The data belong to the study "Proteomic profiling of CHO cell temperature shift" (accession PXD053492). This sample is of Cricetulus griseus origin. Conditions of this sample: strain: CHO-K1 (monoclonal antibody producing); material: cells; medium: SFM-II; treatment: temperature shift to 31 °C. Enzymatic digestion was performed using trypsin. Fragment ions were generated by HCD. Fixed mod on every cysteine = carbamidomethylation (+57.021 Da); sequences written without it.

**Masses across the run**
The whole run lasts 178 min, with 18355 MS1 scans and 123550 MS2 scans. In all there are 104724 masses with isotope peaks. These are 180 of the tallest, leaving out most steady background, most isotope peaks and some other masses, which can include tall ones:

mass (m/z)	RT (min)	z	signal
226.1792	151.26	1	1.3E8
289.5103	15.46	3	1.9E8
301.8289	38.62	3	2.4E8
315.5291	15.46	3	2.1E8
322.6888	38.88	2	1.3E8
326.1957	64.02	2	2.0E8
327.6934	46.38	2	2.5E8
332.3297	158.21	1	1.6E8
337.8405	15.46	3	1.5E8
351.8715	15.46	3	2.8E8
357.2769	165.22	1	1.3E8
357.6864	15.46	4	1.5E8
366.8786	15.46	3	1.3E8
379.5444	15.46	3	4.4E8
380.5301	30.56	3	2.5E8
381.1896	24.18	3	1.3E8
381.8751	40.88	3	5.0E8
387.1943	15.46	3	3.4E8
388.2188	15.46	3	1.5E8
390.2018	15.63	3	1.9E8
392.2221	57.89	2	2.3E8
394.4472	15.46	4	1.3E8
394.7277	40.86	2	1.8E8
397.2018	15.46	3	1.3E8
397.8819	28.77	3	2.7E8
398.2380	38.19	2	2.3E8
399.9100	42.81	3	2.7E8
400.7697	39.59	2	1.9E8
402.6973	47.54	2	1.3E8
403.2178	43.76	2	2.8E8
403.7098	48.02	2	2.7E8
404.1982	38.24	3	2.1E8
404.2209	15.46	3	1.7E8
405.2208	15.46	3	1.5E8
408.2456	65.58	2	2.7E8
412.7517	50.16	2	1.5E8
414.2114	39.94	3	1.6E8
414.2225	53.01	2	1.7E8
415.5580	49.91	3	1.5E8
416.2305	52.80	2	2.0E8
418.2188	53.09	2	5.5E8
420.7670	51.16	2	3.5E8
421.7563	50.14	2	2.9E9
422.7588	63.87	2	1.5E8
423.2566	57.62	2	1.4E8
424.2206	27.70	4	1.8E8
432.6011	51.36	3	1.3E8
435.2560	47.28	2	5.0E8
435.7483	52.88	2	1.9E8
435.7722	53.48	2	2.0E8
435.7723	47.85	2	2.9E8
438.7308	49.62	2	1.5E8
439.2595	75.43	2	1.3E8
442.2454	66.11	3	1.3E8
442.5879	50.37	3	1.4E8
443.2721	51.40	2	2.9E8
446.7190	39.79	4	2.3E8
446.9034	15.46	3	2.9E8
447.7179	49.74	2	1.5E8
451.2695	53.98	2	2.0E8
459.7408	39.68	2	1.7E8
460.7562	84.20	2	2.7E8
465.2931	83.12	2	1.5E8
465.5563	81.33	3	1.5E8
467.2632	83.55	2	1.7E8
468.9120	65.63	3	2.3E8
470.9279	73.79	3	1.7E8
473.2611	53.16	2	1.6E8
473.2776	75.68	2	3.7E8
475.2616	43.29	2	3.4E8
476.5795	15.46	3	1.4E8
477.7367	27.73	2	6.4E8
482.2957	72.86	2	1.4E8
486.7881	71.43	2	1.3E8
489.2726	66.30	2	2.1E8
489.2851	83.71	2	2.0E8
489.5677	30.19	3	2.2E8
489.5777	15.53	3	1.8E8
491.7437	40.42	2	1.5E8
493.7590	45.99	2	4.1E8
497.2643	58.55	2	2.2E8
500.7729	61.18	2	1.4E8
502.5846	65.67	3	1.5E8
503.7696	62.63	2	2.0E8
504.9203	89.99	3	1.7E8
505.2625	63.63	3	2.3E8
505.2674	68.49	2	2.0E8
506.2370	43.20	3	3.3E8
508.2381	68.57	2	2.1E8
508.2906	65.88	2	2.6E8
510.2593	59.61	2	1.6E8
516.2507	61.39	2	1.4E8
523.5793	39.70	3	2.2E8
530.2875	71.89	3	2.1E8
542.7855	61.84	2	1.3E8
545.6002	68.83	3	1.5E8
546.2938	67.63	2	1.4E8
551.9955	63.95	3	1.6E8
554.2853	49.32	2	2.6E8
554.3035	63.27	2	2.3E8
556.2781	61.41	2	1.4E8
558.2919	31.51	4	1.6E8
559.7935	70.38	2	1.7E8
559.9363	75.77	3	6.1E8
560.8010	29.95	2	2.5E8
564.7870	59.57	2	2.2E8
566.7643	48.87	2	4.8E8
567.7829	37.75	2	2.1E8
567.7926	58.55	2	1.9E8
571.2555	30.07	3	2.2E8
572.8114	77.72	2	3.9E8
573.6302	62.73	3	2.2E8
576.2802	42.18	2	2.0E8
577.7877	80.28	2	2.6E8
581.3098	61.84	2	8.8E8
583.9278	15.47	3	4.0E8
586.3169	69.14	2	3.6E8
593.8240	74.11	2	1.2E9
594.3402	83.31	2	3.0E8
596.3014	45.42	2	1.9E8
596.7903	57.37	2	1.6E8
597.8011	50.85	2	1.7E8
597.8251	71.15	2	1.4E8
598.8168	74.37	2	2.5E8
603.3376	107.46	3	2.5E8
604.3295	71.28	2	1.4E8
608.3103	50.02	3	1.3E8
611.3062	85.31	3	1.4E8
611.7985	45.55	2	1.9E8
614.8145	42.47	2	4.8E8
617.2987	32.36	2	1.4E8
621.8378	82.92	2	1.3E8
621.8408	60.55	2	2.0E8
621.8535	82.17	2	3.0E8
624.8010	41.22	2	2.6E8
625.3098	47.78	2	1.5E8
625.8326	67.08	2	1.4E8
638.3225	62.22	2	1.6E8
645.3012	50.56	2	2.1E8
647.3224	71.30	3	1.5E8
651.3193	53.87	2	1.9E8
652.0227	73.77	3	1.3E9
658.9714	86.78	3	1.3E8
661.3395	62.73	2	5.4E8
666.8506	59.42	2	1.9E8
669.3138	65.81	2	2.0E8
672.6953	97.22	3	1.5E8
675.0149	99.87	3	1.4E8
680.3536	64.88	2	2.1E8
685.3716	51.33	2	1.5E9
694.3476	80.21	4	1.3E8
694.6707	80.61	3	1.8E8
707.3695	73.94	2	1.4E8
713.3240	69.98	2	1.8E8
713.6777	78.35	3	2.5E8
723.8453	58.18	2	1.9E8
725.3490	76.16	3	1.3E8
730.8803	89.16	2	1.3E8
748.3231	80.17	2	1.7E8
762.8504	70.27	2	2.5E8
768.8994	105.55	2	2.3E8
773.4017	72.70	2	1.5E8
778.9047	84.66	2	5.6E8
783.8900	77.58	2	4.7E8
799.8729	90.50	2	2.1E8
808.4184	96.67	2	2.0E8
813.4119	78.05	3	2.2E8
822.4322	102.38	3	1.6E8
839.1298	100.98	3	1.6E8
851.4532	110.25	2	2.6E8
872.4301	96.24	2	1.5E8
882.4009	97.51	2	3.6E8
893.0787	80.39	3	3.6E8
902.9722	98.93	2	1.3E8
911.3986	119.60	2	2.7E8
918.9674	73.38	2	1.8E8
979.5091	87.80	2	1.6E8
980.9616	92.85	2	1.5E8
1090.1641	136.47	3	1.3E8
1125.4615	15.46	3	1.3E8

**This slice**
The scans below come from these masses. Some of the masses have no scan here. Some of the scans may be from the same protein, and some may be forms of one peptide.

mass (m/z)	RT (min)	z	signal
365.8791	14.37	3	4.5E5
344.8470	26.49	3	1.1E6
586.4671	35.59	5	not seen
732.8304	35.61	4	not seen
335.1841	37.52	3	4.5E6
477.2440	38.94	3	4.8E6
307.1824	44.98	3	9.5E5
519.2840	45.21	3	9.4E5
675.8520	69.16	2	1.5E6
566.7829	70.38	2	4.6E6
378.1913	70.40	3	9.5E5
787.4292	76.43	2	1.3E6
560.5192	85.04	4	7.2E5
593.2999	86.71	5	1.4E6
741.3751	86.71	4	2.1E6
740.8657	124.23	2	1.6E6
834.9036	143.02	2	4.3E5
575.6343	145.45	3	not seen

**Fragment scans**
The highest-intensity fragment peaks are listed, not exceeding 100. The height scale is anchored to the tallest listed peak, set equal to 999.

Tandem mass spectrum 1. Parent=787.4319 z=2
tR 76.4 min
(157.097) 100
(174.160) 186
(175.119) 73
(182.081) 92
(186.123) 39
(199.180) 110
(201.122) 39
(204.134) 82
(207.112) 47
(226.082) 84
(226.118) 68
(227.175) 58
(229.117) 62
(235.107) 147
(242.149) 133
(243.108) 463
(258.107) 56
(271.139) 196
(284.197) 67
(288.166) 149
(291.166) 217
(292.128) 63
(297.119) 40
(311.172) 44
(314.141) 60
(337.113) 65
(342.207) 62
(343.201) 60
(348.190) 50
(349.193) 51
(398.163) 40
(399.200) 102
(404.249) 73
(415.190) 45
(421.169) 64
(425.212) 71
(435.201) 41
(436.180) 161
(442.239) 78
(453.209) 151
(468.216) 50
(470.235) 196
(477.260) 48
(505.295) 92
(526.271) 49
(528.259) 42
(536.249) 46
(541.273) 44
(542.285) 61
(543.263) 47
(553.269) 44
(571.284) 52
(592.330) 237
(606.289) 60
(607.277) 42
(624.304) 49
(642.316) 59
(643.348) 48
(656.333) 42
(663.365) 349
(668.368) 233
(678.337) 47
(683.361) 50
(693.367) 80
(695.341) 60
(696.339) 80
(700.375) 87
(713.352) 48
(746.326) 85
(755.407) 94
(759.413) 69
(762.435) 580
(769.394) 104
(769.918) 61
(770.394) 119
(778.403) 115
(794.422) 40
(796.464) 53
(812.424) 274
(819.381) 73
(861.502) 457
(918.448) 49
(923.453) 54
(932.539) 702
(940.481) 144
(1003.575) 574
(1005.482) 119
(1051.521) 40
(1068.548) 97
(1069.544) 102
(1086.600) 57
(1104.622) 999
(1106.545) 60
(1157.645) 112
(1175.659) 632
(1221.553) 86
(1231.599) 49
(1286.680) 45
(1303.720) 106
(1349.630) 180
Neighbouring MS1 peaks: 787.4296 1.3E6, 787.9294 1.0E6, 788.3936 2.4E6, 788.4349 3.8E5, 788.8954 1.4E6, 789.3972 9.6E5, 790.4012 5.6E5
What each peak is: y2 +GK = 204.134, y3 +S = 291.166, y4 +I = 404.249, y5 +T = 505.295, y6 +S = 592.330, y7 +A = 663.365, y8 +V = 762.435, y9 +V = 861.502, y10 +A = 932.539, y11 +A = 1003.575, y12 +T = 1104.622, y13 +A = 1175.659, y14 +Q = 1303.720, b2 +GV = 157.097, b3 +N = 271.139, b4 +Q = 399.200, b5 +A = 470.235, b6 +T = 571.284, b7 +A = 642.316, b8 +A = 713.352, b9 +V = 812.424, y2-H2O = 186.123, y13-H2O = 1157.645, y14-NH3 = 1286.680, y15-H2O^2+ = 700.375, b5-NH3 = 453.209, b6-H2O = 553.269, b7-H2O = 624.304, b8-H2O = 695.341, a5 = 442.239, int(IS) = 201.122, int(AAV) = 242.149, int(NQ) = 243.108, int(NQAT) = 415.190
Proposed peptides:
1) GVNQATAAVVASTISGK	high
Likely also present: ILGADTSVDLEETGR (2+, m/z 788.39): y1 = 175.119, b2 = 227.175, b3 = 284.197, y7 = 819.381, y8 = 918.448, y9 = 1005.482, y11 = 1221.553

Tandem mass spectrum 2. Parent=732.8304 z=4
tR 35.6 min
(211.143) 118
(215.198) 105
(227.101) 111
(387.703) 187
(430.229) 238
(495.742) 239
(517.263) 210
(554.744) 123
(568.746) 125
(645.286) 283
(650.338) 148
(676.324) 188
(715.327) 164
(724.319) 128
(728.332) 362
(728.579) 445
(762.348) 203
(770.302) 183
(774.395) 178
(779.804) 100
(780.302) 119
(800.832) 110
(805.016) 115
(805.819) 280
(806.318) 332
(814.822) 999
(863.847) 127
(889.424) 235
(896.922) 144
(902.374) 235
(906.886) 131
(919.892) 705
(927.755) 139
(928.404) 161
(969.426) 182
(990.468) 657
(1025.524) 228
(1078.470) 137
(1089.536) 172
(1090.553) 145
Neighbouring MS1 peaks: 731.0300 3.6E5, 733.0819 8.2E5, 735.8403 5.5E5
What each peak is: y4 = 430.229, y5 +S = 517.263, y7 +KE = 774.395, y7^2+ = 387.703, y8 +D = 889.424, y9 +T = 990.468, y9^2+ = 495.742, y10 +V = 1089.536, y12^2+ +PL = 650.338, b5 = 645.286, b7 +PC = 902.374, b9^2+ +PH = 568.746, b14^2+ = 814.822, b16^2+ +PL = 919.892, b17^2+ +V = 969.426, b25^3+ = 927.755, b6-H2O = 724.319, b13-H2O^2+ = 770.302, b14-H2O^2+ = 805.819, b14-NH3^2+ = 806.318, prec-NH3^4+ = 728.332, int(PL) = 211.143, int(EP) = 227.101, prec-NH3^4+ iso1 = 728.579
Proposed peptides:
1) TREEEPCPHSCSSAPLVTDKESPGEK at M+1	fairly high

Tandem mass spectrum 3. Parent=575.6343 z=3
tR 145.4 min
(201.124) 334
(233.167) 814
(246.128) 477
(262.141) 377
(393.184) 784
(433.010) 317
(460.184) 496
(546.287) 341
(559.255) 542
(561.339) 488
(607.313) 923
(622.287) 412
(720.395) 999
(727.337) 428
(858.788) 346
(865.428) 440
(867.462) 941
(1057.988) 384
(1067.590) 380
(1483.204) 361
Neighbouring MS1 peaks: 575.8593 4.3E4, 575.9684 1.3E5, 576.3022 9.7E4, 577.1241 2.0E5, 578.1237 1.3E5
What each peak is: y2 +DK = 262.141, y3 +M = 393.184, y5 +TI = 607.313, y6 +I = 720.395, y7 +F = 867.462, y9 +SL = 1067.590, b4 = 460.184, b5 +V = 559.255, b7-H2O = 727.337, a2 = 246.128, int(SL) = 201.124
Proposed peptides:
1) CIADVVSLFITIMDK	high

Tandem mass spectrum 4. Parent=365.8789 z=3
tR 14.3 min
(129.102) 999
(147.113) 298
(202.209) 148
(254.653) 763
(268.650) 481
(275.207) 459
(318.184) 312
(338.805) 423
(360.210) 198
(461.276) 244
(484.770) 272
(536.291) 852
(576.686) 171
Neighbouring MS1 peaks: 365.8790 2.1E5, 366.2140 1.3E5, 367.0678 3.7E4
What each peak is: y1 +K = 147.113, y2 +K = 275.207, y4 +AD = 461.276, b4 = 536.291, b4^2+ = 268.650, b5^2+ +V = 318.184, y1-H2O = 129.102
Proposed peptides:
1) LREHVADKK	fairly high

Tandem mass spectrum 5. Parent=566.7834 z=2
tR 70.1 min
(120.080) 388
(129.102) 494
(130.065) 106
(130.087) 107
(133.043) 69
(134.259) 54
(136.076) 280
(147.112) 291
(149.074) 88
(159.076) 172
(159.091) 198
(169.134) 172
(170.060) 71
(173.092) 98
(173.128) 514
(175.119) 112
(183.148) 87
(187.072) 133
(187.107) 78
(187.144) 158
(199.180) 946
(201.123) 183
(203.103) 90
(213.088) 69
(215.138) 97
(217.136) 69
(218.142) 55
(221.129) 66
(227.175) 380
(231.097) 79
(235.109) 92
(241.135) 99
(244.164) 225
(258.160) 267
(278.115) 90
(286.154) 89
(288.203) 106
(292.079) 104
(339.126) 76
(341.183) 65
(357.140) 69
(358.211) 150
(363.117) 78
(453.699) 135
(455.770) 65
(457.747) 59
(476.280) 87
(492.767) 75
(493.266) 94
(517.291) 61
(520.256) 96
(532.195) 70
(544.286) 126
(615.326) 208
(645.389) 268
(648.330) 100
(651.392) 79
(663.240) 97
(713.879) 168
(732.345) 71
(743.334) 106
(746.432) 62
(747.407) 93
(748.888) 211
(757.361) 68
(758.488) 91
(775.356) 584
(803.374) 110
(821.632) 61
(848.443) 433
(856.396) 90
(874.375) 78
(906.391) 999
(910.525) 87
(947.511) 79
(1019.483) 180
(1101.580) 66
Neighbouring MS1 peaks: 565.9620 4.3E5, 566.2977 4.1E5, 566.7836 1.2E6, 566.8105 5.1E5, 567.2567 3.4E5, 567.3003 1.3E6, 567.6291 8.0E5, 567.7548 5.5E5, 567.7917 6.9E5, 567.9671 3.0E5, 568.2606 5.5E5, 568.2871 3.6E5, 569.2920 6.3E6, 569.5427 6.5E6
What each peak is: y1 +K = 147.112, y2 +P = 244.164, y4 +WN = 544.286, y5 +A = 615.326, y7 +MC = 906.391, y7^2+ = 453.699, y8 +I = 1019.483, b2 +II = 227.175, b3 +M = 358.211, b6 +CAW = 775.356, y1-H2O = 129.102, y1-NH3 = 130.087, y3-NH3 = 341.183, a2 = 199.180, int(MCA) = 363.117, int(CAWN) = 532.195, immonium C(cam) = 133.043, immonium W = 159.091
Proposed peptides:
1) IIMCAWNPK	high

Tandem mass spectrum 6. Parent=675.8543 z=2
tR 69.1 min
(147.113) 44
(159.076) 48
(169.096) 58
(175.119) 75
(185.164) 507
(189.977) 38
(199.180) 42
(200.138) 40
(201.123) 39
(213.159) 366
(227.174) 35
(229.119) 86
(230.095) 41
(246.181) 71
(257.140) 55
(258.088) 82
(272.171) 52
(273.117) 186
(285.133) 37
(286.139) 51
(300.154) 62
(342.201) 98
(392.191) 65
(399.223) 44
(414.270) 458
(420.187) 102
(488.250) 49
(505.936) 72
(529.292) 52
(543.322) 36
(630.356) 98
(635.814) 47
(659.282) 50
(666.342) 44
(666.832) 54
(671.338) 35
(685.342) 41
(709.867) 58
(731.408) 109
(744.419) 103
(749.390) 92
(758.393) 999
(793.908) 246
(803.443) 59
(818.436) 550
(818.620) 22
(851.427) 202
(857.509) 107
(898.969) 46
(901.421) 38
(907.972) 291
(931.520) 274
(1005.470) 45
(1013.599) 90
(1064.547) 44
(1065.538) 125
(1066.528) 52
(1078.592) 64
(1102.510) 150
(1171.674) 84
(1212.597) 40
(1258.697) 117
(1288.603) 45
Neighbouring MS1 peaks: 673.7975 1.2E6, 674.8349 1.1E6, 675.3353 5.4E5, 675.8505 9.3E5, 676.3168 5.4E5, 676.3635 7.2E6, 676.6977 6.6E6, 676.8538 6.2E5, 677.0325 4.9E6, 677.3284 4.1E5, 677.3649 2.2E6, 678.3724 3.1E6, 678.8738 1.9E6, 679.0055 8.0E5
What each peak is: y1 +R = 175.119, y2 +P = 272.171, y5 +ASL = 543.322, y6 +S = 630.356, y7 +T = 731.408, y8 +S = 818.436, y9 +I = 931.520, y10 +F = 1078.592, b2 +TG = 159.076, b3 +N = 273.117, b4 +F = 420.187, a4 = 392.191
Proposed peptides:
1) TGNFISTSASLPR	high
Likely also present: VLLDAPCSGTGVISKDPAVK (3+, m/z 676.36): y1 = 147.113, b2 = 213.159, y2 = 246.181, y4 = 414.270, y7 = 744.419, y8 = 857.509, y10 = 1013.599, y12 = 1171.674, y13 = 1258.697

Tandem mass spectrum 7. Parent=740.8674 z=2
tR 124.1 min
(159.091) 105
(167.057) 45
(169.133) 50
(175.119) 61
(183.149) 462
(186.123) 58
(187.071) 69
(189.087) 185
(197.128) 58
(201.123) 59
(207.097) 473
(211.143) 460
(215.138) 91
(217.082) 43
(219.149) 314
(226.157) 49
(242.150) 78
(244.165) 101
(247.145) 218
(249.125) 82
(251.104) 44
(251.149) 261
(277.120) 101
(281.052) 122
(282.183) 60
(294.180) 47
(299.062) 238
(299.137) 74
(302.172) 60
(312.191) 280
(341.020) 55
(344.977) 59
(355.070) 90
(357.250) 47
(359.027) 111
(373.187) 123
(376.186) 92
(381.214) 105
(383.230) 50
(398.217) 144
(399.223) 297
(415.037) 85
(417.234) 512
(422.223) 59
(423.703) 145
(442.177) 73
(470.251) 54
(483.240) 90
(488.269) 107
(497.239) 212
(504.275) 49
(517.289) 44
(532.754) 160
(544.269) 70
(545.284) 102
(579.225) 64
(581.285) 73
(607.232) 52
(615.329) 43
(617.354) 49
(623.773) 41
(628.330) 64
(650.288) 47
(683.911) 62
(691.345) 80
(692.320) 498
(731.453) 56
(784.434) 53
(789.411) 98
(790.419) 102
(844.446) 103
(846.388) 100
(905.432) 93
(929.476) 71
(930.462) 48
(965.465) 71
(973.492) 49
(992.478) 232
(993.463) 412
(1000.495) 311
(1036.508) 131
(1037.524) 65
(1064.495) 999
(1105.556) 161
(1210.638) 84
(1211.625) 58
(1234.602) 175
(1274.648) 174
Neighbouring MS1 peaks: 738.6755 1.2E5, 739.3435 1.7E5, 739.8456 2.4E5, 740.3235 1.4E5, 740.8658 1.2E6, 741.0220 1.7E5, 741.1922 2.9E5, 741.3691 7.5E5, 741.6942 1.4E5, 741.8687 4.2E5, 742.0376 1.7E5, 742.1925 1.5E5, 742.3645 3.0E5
What each peak is: y3 +FSK = 381.214, y4 +Y = 544.269, y5 +F = 691.345, y6 +V = 790.419, y7 +D = 905.432, y8 +S = 992.478, y9 +L = 1105.556, y10 +E = 1234.602, b2 +VF = 247.145, b3 +E = 376.186, a2 = 219.149
Proposed peptides:
1) VFELSDVFYFSK	fairly high

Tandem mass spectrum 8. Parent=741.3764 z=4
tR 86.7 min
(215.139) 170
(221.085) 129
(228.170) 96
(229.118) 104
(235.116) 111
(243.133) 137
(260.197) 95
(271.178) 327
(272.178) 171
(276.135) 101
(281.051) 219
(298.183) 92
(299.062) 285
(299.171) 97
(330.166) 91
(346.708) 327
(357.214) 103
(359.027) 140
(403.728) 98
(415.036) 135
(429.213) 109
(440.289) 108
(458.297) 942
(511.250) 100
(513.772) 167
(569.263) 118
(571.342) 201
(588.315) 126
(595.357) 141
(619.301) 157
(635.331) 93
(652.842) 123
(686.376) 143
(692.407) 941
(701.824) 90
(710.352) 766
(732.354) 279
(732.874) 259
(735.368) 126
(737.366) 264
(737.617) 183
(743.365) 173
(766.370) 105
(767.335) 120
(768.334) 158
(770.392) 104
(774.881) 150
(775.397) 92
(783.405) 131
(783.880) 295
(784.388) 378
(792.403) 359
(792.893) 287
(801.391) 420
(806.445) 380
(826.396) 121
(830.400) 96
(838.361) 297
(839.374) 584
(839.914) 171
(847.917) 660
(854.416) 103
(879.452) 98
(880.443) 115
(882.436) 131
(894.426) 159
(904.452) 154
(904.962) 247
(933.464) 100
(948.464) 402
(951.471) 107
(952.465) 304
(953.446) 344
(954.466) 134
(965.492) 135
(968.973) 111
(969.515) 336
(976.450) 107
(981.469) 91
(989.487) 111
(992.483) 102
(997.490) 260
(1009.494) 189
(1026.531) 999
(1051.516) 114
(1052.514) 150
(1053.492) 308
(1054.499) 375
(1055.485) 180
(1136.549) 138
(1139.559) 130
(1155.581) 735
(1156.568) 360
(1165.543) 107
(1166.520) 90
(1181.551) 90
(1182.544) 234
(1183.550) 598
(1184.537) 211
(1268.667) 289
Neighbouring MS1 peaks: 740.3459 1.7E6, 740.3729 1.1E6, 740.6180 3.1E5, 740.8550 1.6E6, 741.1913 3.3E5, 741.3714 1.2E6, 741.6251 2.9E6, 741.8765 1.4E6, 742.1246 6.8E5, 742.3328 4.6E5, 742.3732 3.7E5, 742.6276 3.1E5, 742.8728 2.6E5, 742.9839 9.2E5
What each peak is: y2 +IK = 260.197, y4 +PT = 458.297, y5 +H = 595.357, y5^2+ = 298.183, y6 +P = 692.407, y6^2+ = 346.708, y7 +N = 806.445, y7^2+ = 403.728, y8 +Y = 969.515, y9 +G = 1026.531, y9^2+ = 513.772, y10 +E = 1155.581, y11 +I = 1268.667, y15^2+ = 894.426, b2 +KV = 228.170, b3 +E = 357.214, b5 +TI = 571.342, b6 +D = 686.376, b7 +D = 801.391, b8 +F = 948.464, b10^2+ +KV = 588.315, b11^2+ +E = 652.842, b12^2+ +D = 710.352, b13^2+ +F = 783.880, b14^2+ +Q = 847.917, b15^2+ +I = 904.452, b16^2+ +E = 968.973, b17^2+ +G = 997.490, y4-H2O = 440.289, y9-NH3 = 1009.494, b13-H2O^2+ = 774.881, int(TI) = 215.139, int(VE) = 229.118, int(IE) = 243.133, int(FQ) = 276.135, int(VET) = 330.166, b13^2+ iso1 = 784.388
Proposed peptides:
1) KVETIDDFKVEDFQIEGYNPHPTIK	high

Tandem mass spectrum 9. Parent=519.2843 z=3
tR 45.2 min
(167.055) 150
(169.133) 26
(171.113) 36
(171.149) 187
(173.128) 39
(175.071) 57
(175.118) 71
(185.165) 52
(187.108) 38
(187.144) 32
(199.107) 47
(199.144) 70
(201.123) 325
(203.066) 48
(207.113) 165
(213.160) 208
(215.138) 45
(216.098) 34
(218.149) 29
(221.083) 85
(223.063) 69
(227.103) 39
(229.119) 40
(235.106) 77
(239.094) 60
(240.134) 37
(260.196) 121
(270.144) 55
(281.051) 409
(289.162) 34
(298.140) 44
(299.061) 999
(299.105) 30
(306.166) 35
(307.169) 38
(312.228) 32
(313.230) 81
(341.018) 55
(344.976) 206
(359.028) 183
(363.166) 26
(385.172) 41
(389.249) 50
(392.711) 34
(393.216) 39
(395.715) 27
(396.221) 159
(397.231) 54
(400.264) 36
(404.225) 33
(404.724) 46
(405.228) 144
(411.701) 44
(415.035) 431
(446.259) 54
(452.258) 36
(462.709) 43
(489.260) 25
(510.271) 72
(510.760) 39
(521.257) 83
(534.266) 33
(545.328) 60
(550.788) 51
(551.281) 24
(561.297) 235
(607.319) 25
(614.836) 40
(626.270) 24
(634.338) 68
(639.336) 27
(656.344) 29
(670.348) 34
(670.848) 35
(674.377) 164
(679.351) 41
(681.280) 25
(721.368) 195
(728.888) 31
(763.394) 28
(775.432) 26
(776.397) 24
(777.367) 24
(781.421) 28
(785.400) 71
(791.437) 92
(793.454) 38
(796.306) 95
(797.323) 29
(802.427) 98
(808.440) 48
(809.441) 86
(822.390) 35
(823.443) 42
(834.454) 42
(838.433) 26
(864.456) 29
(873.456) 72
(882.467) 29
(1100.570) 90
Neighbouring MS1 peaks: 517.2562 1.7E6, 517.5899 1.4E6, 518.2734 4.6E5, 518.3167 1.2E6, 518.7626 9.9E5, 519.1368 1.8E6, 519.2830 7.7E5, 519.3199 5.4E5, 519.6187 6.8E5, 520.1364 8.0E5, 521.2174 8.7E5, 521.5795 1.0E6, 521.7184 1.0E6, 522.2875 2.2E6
What each peak is: y1 +R = 175.118, y3 +IT = 389.249, y5 +GD = 561.297, y6 +I = 674.377, y7 +T = 775.432, y10 +PNN = 1100.570, y10^2+ = 550.788, y11^2+ +K = 614.836, y12^2+ +E = 679.351, y13^2+ +V = 728.888, b2 +VV = 199.144, b7 = 781.421, b8 +T = 882.467, y12-H2O^2+ = 670.348, y12-NH3^2+ = 670.848, b8-H2O = 864.456, a2 = 171.149
Proposed peptides:
1) VVEKPNNTIGDITR	fairly high

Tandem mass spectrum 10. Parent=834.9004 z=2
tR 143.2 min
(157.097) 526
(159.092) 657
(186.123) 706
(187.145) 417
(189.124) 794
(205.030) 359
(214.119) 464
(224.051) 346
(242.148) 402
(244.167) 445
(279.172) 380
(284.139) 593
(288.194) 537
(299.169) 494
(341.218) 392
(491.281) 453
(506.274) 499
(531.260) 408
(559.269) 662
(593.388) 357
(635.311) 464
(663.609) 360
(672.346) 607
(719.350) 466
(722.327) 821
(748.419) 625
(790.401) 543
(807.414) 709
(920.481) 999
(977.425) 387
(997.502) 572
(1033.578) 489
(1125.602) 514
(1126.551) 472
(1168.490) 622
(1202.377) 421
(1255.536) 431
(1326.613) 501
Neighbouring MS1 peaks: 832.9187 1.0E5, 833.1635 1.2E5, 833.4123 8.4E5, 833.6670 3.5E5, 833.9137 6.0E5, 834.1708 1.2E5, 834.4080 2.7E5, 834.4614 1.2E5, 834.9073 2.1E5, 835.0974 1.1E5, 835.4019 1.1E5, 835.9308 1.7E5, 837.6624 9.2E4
What each peak is: none made
Proposed peptides: no confident match

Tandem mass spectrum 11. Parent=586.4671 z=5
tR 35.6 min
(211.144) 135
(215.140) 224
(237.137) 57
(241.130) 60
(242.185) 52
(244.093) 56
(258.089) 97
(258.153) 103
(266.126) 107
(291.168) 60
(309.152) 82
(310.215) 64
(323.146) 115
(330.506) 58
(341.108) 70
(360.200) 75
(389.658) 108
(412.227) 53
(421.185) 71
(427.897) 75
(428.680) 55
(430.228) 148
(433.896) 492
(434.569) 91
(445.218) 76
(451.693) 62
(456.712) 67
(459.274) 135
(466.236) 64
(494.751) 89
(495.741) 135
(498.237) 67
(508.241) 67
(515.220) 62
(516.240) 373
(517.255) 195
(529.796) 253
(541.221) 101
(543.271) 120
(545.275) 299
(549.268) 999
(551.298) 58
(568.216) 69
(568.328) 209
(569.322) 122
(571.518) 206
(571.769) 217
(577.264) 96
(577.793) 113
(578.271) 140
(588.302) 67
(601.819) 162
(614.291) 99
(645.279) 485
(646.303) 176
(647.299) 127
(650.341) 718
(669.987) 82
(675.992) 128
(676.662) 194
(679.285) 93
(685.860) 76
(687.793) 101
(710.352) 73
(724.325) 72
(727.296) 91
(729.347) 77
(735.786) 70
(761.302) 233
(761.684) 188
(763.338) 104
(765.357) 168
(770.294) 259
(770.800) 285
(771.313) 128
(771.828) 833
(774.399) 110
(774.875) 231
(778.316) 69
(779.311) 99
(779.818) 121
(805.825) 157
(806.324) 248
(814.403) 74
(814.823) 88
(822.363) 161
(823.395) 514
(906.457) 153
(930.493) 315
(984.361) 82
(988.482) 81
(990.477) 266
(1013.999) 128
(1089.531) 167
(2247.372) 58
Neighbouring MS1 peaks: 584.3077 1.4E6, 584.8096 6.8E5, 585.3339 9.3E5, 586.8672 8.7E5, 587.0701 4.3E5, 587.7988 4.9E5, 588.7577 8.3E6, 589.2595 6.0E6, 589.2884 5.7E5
What each peak is: y4 = 430.228, y5 +S = 517.255, y6 +E = 646.303, y7 +K = 774.399, y8^2+ +D = 445.218, y9 +T = 990.477, y9^2+ = 495.741, y10 +V = 1089.531, y10^2+ = 545.275, y11^2+ +L = 601.819, y12^2+ +P = 650.341, y12^3+ = 433.896, y13^2+ +A = 685.860, y19^3+ = 675.992, y20^3+ +C = 729.347, y21^3+ +P = 761.684, b2 +TR = 258.153, b4 +EE = 516.240, b5 +E = 645.279, b5^2+ = 323.146, b7^2+ +PC = 451.693, b12^2+ = 735.786, b13^2+ +S = 779.311, b14^2+ +A = 814.823, y4-H2O = 412.227, b2-NH3 = 241.130, b4-H2O = 498.237, b6-H2O = 724.325, b13-H2O^2+ = 770.294, b13-NH3^2+ = 770.800, b14-H2O^2+ = 805.825, b14-NH3^2+ = 806.324, int(PLV) = 310.215, b13^2+ iso1 = 779.818
Proposed peptides:
1) TREEEPCPHSCSSAPLVTDKESPGEK at M+1	high

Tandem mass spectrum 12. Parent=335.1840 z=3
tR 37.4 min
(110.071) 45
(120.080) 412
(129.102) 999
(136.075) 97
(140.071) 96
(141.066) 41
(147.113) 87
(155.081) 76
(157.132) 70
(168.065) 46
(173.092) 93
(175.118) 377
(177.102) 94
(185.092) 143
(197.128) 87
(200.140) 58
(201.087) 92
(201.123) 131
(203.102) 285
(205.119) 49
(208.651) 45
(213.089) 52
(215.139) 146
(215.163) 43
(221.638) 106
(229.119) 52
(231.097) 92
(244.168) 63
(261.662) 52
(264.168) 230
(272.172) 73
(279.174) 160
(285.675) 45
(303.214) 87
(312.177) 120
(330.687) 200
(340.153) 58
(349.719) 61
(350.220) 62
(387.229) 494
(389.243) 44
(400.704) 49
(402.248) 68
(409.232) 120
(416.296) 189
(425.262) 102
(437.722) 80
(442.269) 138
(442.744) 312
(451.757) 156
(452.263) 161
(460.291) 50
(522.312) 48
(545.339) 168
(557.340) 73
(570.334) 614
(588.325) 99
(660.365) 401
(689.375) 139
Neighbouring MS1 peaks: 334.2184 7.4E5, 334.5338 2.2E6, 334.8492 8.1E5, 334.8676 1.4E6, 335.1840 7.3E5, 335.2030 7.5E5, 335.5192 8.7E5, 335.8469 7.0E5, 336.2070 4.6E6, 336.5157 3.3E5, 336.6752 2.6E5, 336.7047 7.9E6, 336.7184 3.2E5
What each peak is: y1 +R = 175.118, y2 +K = 303.214, y3 +L = 416.296, y3^2+ = 208.651, y4 +E = 545.339, y5 +D = 660.365, y5^2+ = 330.687, y6^2+ +L = 387.229, b2 +TE = 231.097, y3-NH3^2+ = 200.140, y4-H2O^2+ = 264.168, y7-H2O^2+ = 442.744, b2-H2O = 213.089, a2 = 203.102
Proposed peptides:
1) TELDELKR	high

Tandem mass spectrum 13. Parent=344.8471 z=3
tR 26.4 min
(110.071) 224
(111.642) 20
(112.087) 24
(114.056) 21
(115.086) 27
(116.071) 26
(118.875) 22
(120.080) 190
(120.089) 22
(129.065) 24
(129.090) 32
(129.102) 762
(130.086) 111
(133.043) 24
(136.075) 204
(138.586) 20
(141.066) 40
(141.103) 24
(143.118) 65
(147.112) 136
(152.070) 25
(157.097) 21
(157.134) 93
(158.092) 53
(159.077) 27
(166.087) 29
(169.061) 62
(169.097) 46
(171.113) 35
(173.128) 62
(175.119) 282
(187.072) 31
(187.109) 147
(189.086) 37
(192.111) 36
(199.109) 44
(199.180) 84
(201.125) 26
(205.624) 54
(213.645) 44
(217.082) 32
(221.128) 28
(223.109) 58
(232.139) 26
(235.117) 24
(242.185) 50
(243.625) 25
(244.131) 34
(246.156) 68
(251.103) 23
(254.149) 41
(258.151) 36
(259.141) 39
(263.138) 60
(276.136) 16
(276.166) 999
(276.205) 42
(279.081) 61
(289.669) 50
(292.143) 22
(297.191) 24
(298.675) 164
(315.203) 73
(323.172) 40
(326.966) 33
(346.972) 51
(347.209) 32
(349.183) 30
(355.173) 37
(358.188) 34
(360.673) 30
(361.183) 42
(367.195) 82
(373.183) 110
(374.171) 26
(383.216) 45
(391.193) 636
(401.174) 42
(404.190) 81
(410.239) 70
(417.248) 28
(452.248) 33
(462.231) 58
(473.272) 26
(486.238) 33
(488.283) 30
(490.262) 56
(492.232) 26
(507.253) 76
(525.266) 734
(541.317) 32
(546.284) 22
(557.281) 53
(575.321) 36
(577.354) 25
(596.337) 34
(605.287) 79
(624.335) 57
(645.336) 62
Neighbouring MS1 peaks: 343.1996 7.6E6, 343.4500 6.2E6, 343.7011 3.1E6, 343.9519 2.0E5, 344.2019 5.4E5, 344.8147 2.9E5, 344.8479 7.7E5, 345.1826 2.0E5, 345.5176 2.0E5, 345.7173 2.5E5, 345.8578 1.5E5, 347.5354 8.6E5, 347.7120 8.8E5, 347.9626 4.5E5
What each peak is: y1 +R = 175.119, y2 +T = 276.166, y2^2+ = 138.586, y3 +D = 391.193, y4 +V = 490.262, y5 +D = 605.287, y6^2+ +K = 367.195, y8^2+ +GL = 452.248, b2 +EG = 187.072, y1-NH3 = 158.092, y2-NH3 = 259.141, y3-H2O = 373.183, y3-NH3 = 374.171, y6-H2O^2+ = 358.188, b2-H2O = 169.061, b4-H2O = 410.239, b4-H2O^2+ = 205.624, b5-H2O = 525.266, b5-H2O^2+ = 263.138, b6-H2O = 624.335, a2 = 159.077, int(GL-CO) = 143.118, int(GL) = 171.113, int(DT-CO) = 189.086, int(DT) = 217.082, int(LK) = 242.185, int(KD) = 244.131, immonium R-NH3 = 112.087
Proposed peptides:
1) EGLKDVDTR	high

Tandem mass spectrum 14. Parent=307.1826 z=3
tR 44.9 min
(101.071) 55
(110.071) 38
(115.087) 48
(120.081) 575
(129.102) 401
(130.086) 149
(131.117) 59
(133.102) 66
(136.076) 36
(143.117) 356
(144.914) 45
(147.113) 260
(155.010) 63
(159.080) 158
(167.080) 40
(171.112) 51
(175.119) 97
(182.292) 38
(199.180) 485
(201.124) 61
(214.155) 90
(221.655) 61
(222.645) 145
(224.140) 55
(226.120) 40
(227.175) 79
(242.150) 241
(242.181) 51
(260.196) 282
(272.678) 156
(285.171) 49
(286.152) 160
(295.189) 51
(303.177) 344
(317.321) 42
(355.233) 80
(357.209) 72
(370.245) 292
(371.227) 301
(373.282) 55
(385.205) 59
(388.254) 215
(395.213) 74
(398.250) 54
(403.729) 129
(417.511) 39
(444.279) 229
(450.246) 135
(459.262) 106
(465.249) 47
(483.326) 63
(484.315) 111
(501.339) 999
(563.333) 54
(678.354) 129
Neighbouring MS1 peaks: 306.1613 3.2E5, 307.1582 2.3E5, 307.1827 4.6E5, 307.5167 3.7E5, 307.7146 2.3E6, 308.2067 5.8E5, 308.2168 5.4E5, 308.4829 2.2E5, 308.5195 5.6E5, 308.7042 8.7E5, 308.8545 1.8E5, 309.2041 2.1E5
What each peak is: y1 +R = 175.119, y2 +Q = 303.177, y3 +F = 450.246, y4 +L = 563.333, y5 +D = 678.354, y6^2+ +K = 403.729, b3 +LKD = 357.209, y2-NH3 = 286.152, y6-NH3^2+ = 395.213, immonium Q = 101.071, immonium F = 120.081
Proposed peptides:
1) LKDLFQR	high

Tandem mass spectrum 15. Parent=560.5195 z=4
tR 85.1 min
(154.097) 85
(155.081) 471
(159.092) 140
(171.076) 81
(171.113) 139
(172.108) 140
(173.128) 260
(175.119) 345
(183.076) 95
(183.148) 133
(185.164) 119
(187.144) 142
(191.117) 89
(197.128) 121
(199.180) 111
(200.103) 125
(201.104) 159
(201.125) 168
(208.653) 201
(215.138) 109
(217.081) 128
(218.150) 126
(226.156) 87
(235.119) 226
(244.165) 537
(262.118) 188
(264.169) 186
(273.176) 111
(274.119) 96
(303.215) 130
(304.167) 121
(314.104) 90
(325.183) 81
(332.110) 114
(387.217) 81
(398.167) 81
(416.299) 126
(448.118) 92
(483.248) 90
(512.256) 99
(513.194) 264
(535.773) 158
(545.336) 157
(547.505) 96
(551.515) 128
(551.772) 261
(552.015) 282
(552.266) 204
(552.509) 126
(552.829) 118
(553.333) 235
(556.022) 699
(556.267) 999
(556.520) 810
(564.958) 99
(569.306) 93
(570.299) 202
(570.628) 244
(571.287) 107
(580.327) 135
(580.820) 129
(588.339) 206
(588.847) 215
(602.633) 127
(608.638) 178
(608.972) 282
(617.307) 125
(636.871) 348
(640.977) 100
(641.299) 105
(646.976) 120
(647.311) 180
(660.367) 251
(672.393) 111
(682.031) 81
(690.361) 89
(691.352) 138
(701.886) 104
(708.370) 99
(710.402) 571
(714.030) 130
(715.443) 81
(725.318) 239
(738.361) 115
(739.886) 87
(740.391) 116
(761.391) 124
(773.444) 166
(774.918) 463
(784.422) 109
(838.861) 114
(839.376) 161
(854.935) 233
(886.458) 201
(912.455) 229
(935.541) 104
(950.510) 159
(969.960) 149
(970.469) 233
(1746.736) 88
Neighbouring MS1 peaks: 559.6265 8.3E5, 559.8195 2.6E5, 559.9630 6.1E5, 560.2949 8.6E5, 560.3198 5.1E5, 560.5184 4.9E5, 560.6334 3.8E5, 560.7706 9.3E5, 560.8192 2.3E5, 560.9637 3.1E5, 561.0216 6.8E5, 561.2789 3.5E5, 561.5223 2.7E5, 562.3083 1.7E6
Compared with scan 12, the neutral mass is about 1235.52 Da heavier. The peaks in common include scan 12's y1, y2, y3, y3^2+, y4 and y5.
What each peak is: y1 +R = 175.119, y2 +K = 303.215, y3 +L = 416.299, y3^2+ = 208.653, y4 +E = 545.336, y4^2+ = 273.176, y5 +D = 660.367, y6 +L = 773.444, y9^2+ +RTE = 580.327, y9^3+ = 387.217, y10^2+ +L = 636.871, y11^2+ +F = 710.402, y12^2+ +E = 774.918, y13^2+ +C = 854.935, y13^3+ = 570.299, y14^2+ +D = 912.455, y14^3+ = 608.638, y15^2+ +D = 969.960, y15^3+ = 646.976, b2 +QA = 200.103, y4-H2O^2+ = 264.169, y11-NH3^2+ = 701.886, b2-NH3 = 183.076, b4-H2O = 398.167, b5-H2O = 513.194, b14-H2O^2+ = 838.861, a2 = 172.108, prec-H2O^4+ = 556.022, prec-NH3^4+ = 556.267, int(TDD) = 332.110, prec-NH3^4+ iso1 = 556.520, y14^3+ iso1 = 608.972, y15^3+ iso1 = 647.311, y15^2+ iso1 = 970.469
Proposed peptides:
1) QATDDCEFLRTELDELKR	high

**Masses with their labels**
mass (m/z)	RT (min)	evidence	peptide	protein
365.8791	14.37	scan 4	LREHVADKK	Gpat3
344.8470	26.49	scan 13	EGLKDVDTR	Abcb7
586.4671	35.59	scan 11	TREEEPCPHSCSSAPLVTDKESPGEK at M+1	Huntingtin-interacting protein 1 (G3HA18)
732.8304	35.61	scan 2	TREEEPCPHSCSSAPLVTDKESPGEK at M+1	Huntingtin-interacting protein 1 (G3HA18)
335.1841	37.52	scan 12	TELDELKR	Huntingtin-interacting protein 1 (G3HA18)
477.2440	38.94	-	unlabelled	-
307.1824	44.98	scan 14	LKDLFQR	Huntingtin-interacting protein 1 (G3HA18)
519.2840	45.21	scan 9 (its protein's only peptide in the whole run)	VVEKPNNTIGDITR	Zfyve16 (rests on one peptide)
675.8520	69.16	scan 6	TGNFISTSASLPR	Utp18
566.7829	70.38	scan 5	IIMCAWNPK	Tyms
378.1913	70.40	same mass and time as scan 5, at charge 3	IIMCAWNPK	Tyms
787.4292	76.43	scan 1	GVNQATAAVVASTISGK	Huntingtin-interacting protein 1 (G3HA18)
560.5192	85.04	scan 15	QATDDCEFLRTELDELKR	Huntingtin-interacting protein 1 (G3HA18)
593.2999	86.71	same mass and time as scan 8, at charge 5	KVETIDDFKVEDFQIEGYNPHPTIK	Tyms
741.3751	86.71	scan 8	KVETIDDFKVEDFQIEGYNPHPTIK	Tyms
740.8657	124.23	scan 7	VFELSDVFYFSK	Gpat3
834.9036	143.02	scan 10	unlabelled	-
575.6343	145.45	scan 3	CIADVVSLFITIMDK	Vps28

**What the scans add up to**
- Scans 1, 2, 11, 12, 14 and 15: 5 peptides of Huntingtin-interacting protein 1 (I79_007259, G3HA18). These scans cover residues 313-319, 469-486, 992-1008 and 1278-1303 of its 2050 residues.
- Scans 4 and 7: 2 peptides of Glycerol-3-phosphate acyltransferase 3 (Gpat3, G3IK30). These scans cover residues 90-101 and 286-294 of its 438 residues.
- Scans 5 and 8: 2 peptides of Thymidylate synthase (Tyms, G3IFY1). These scans cover residues 171-179 and 278-302 of its 307 residues.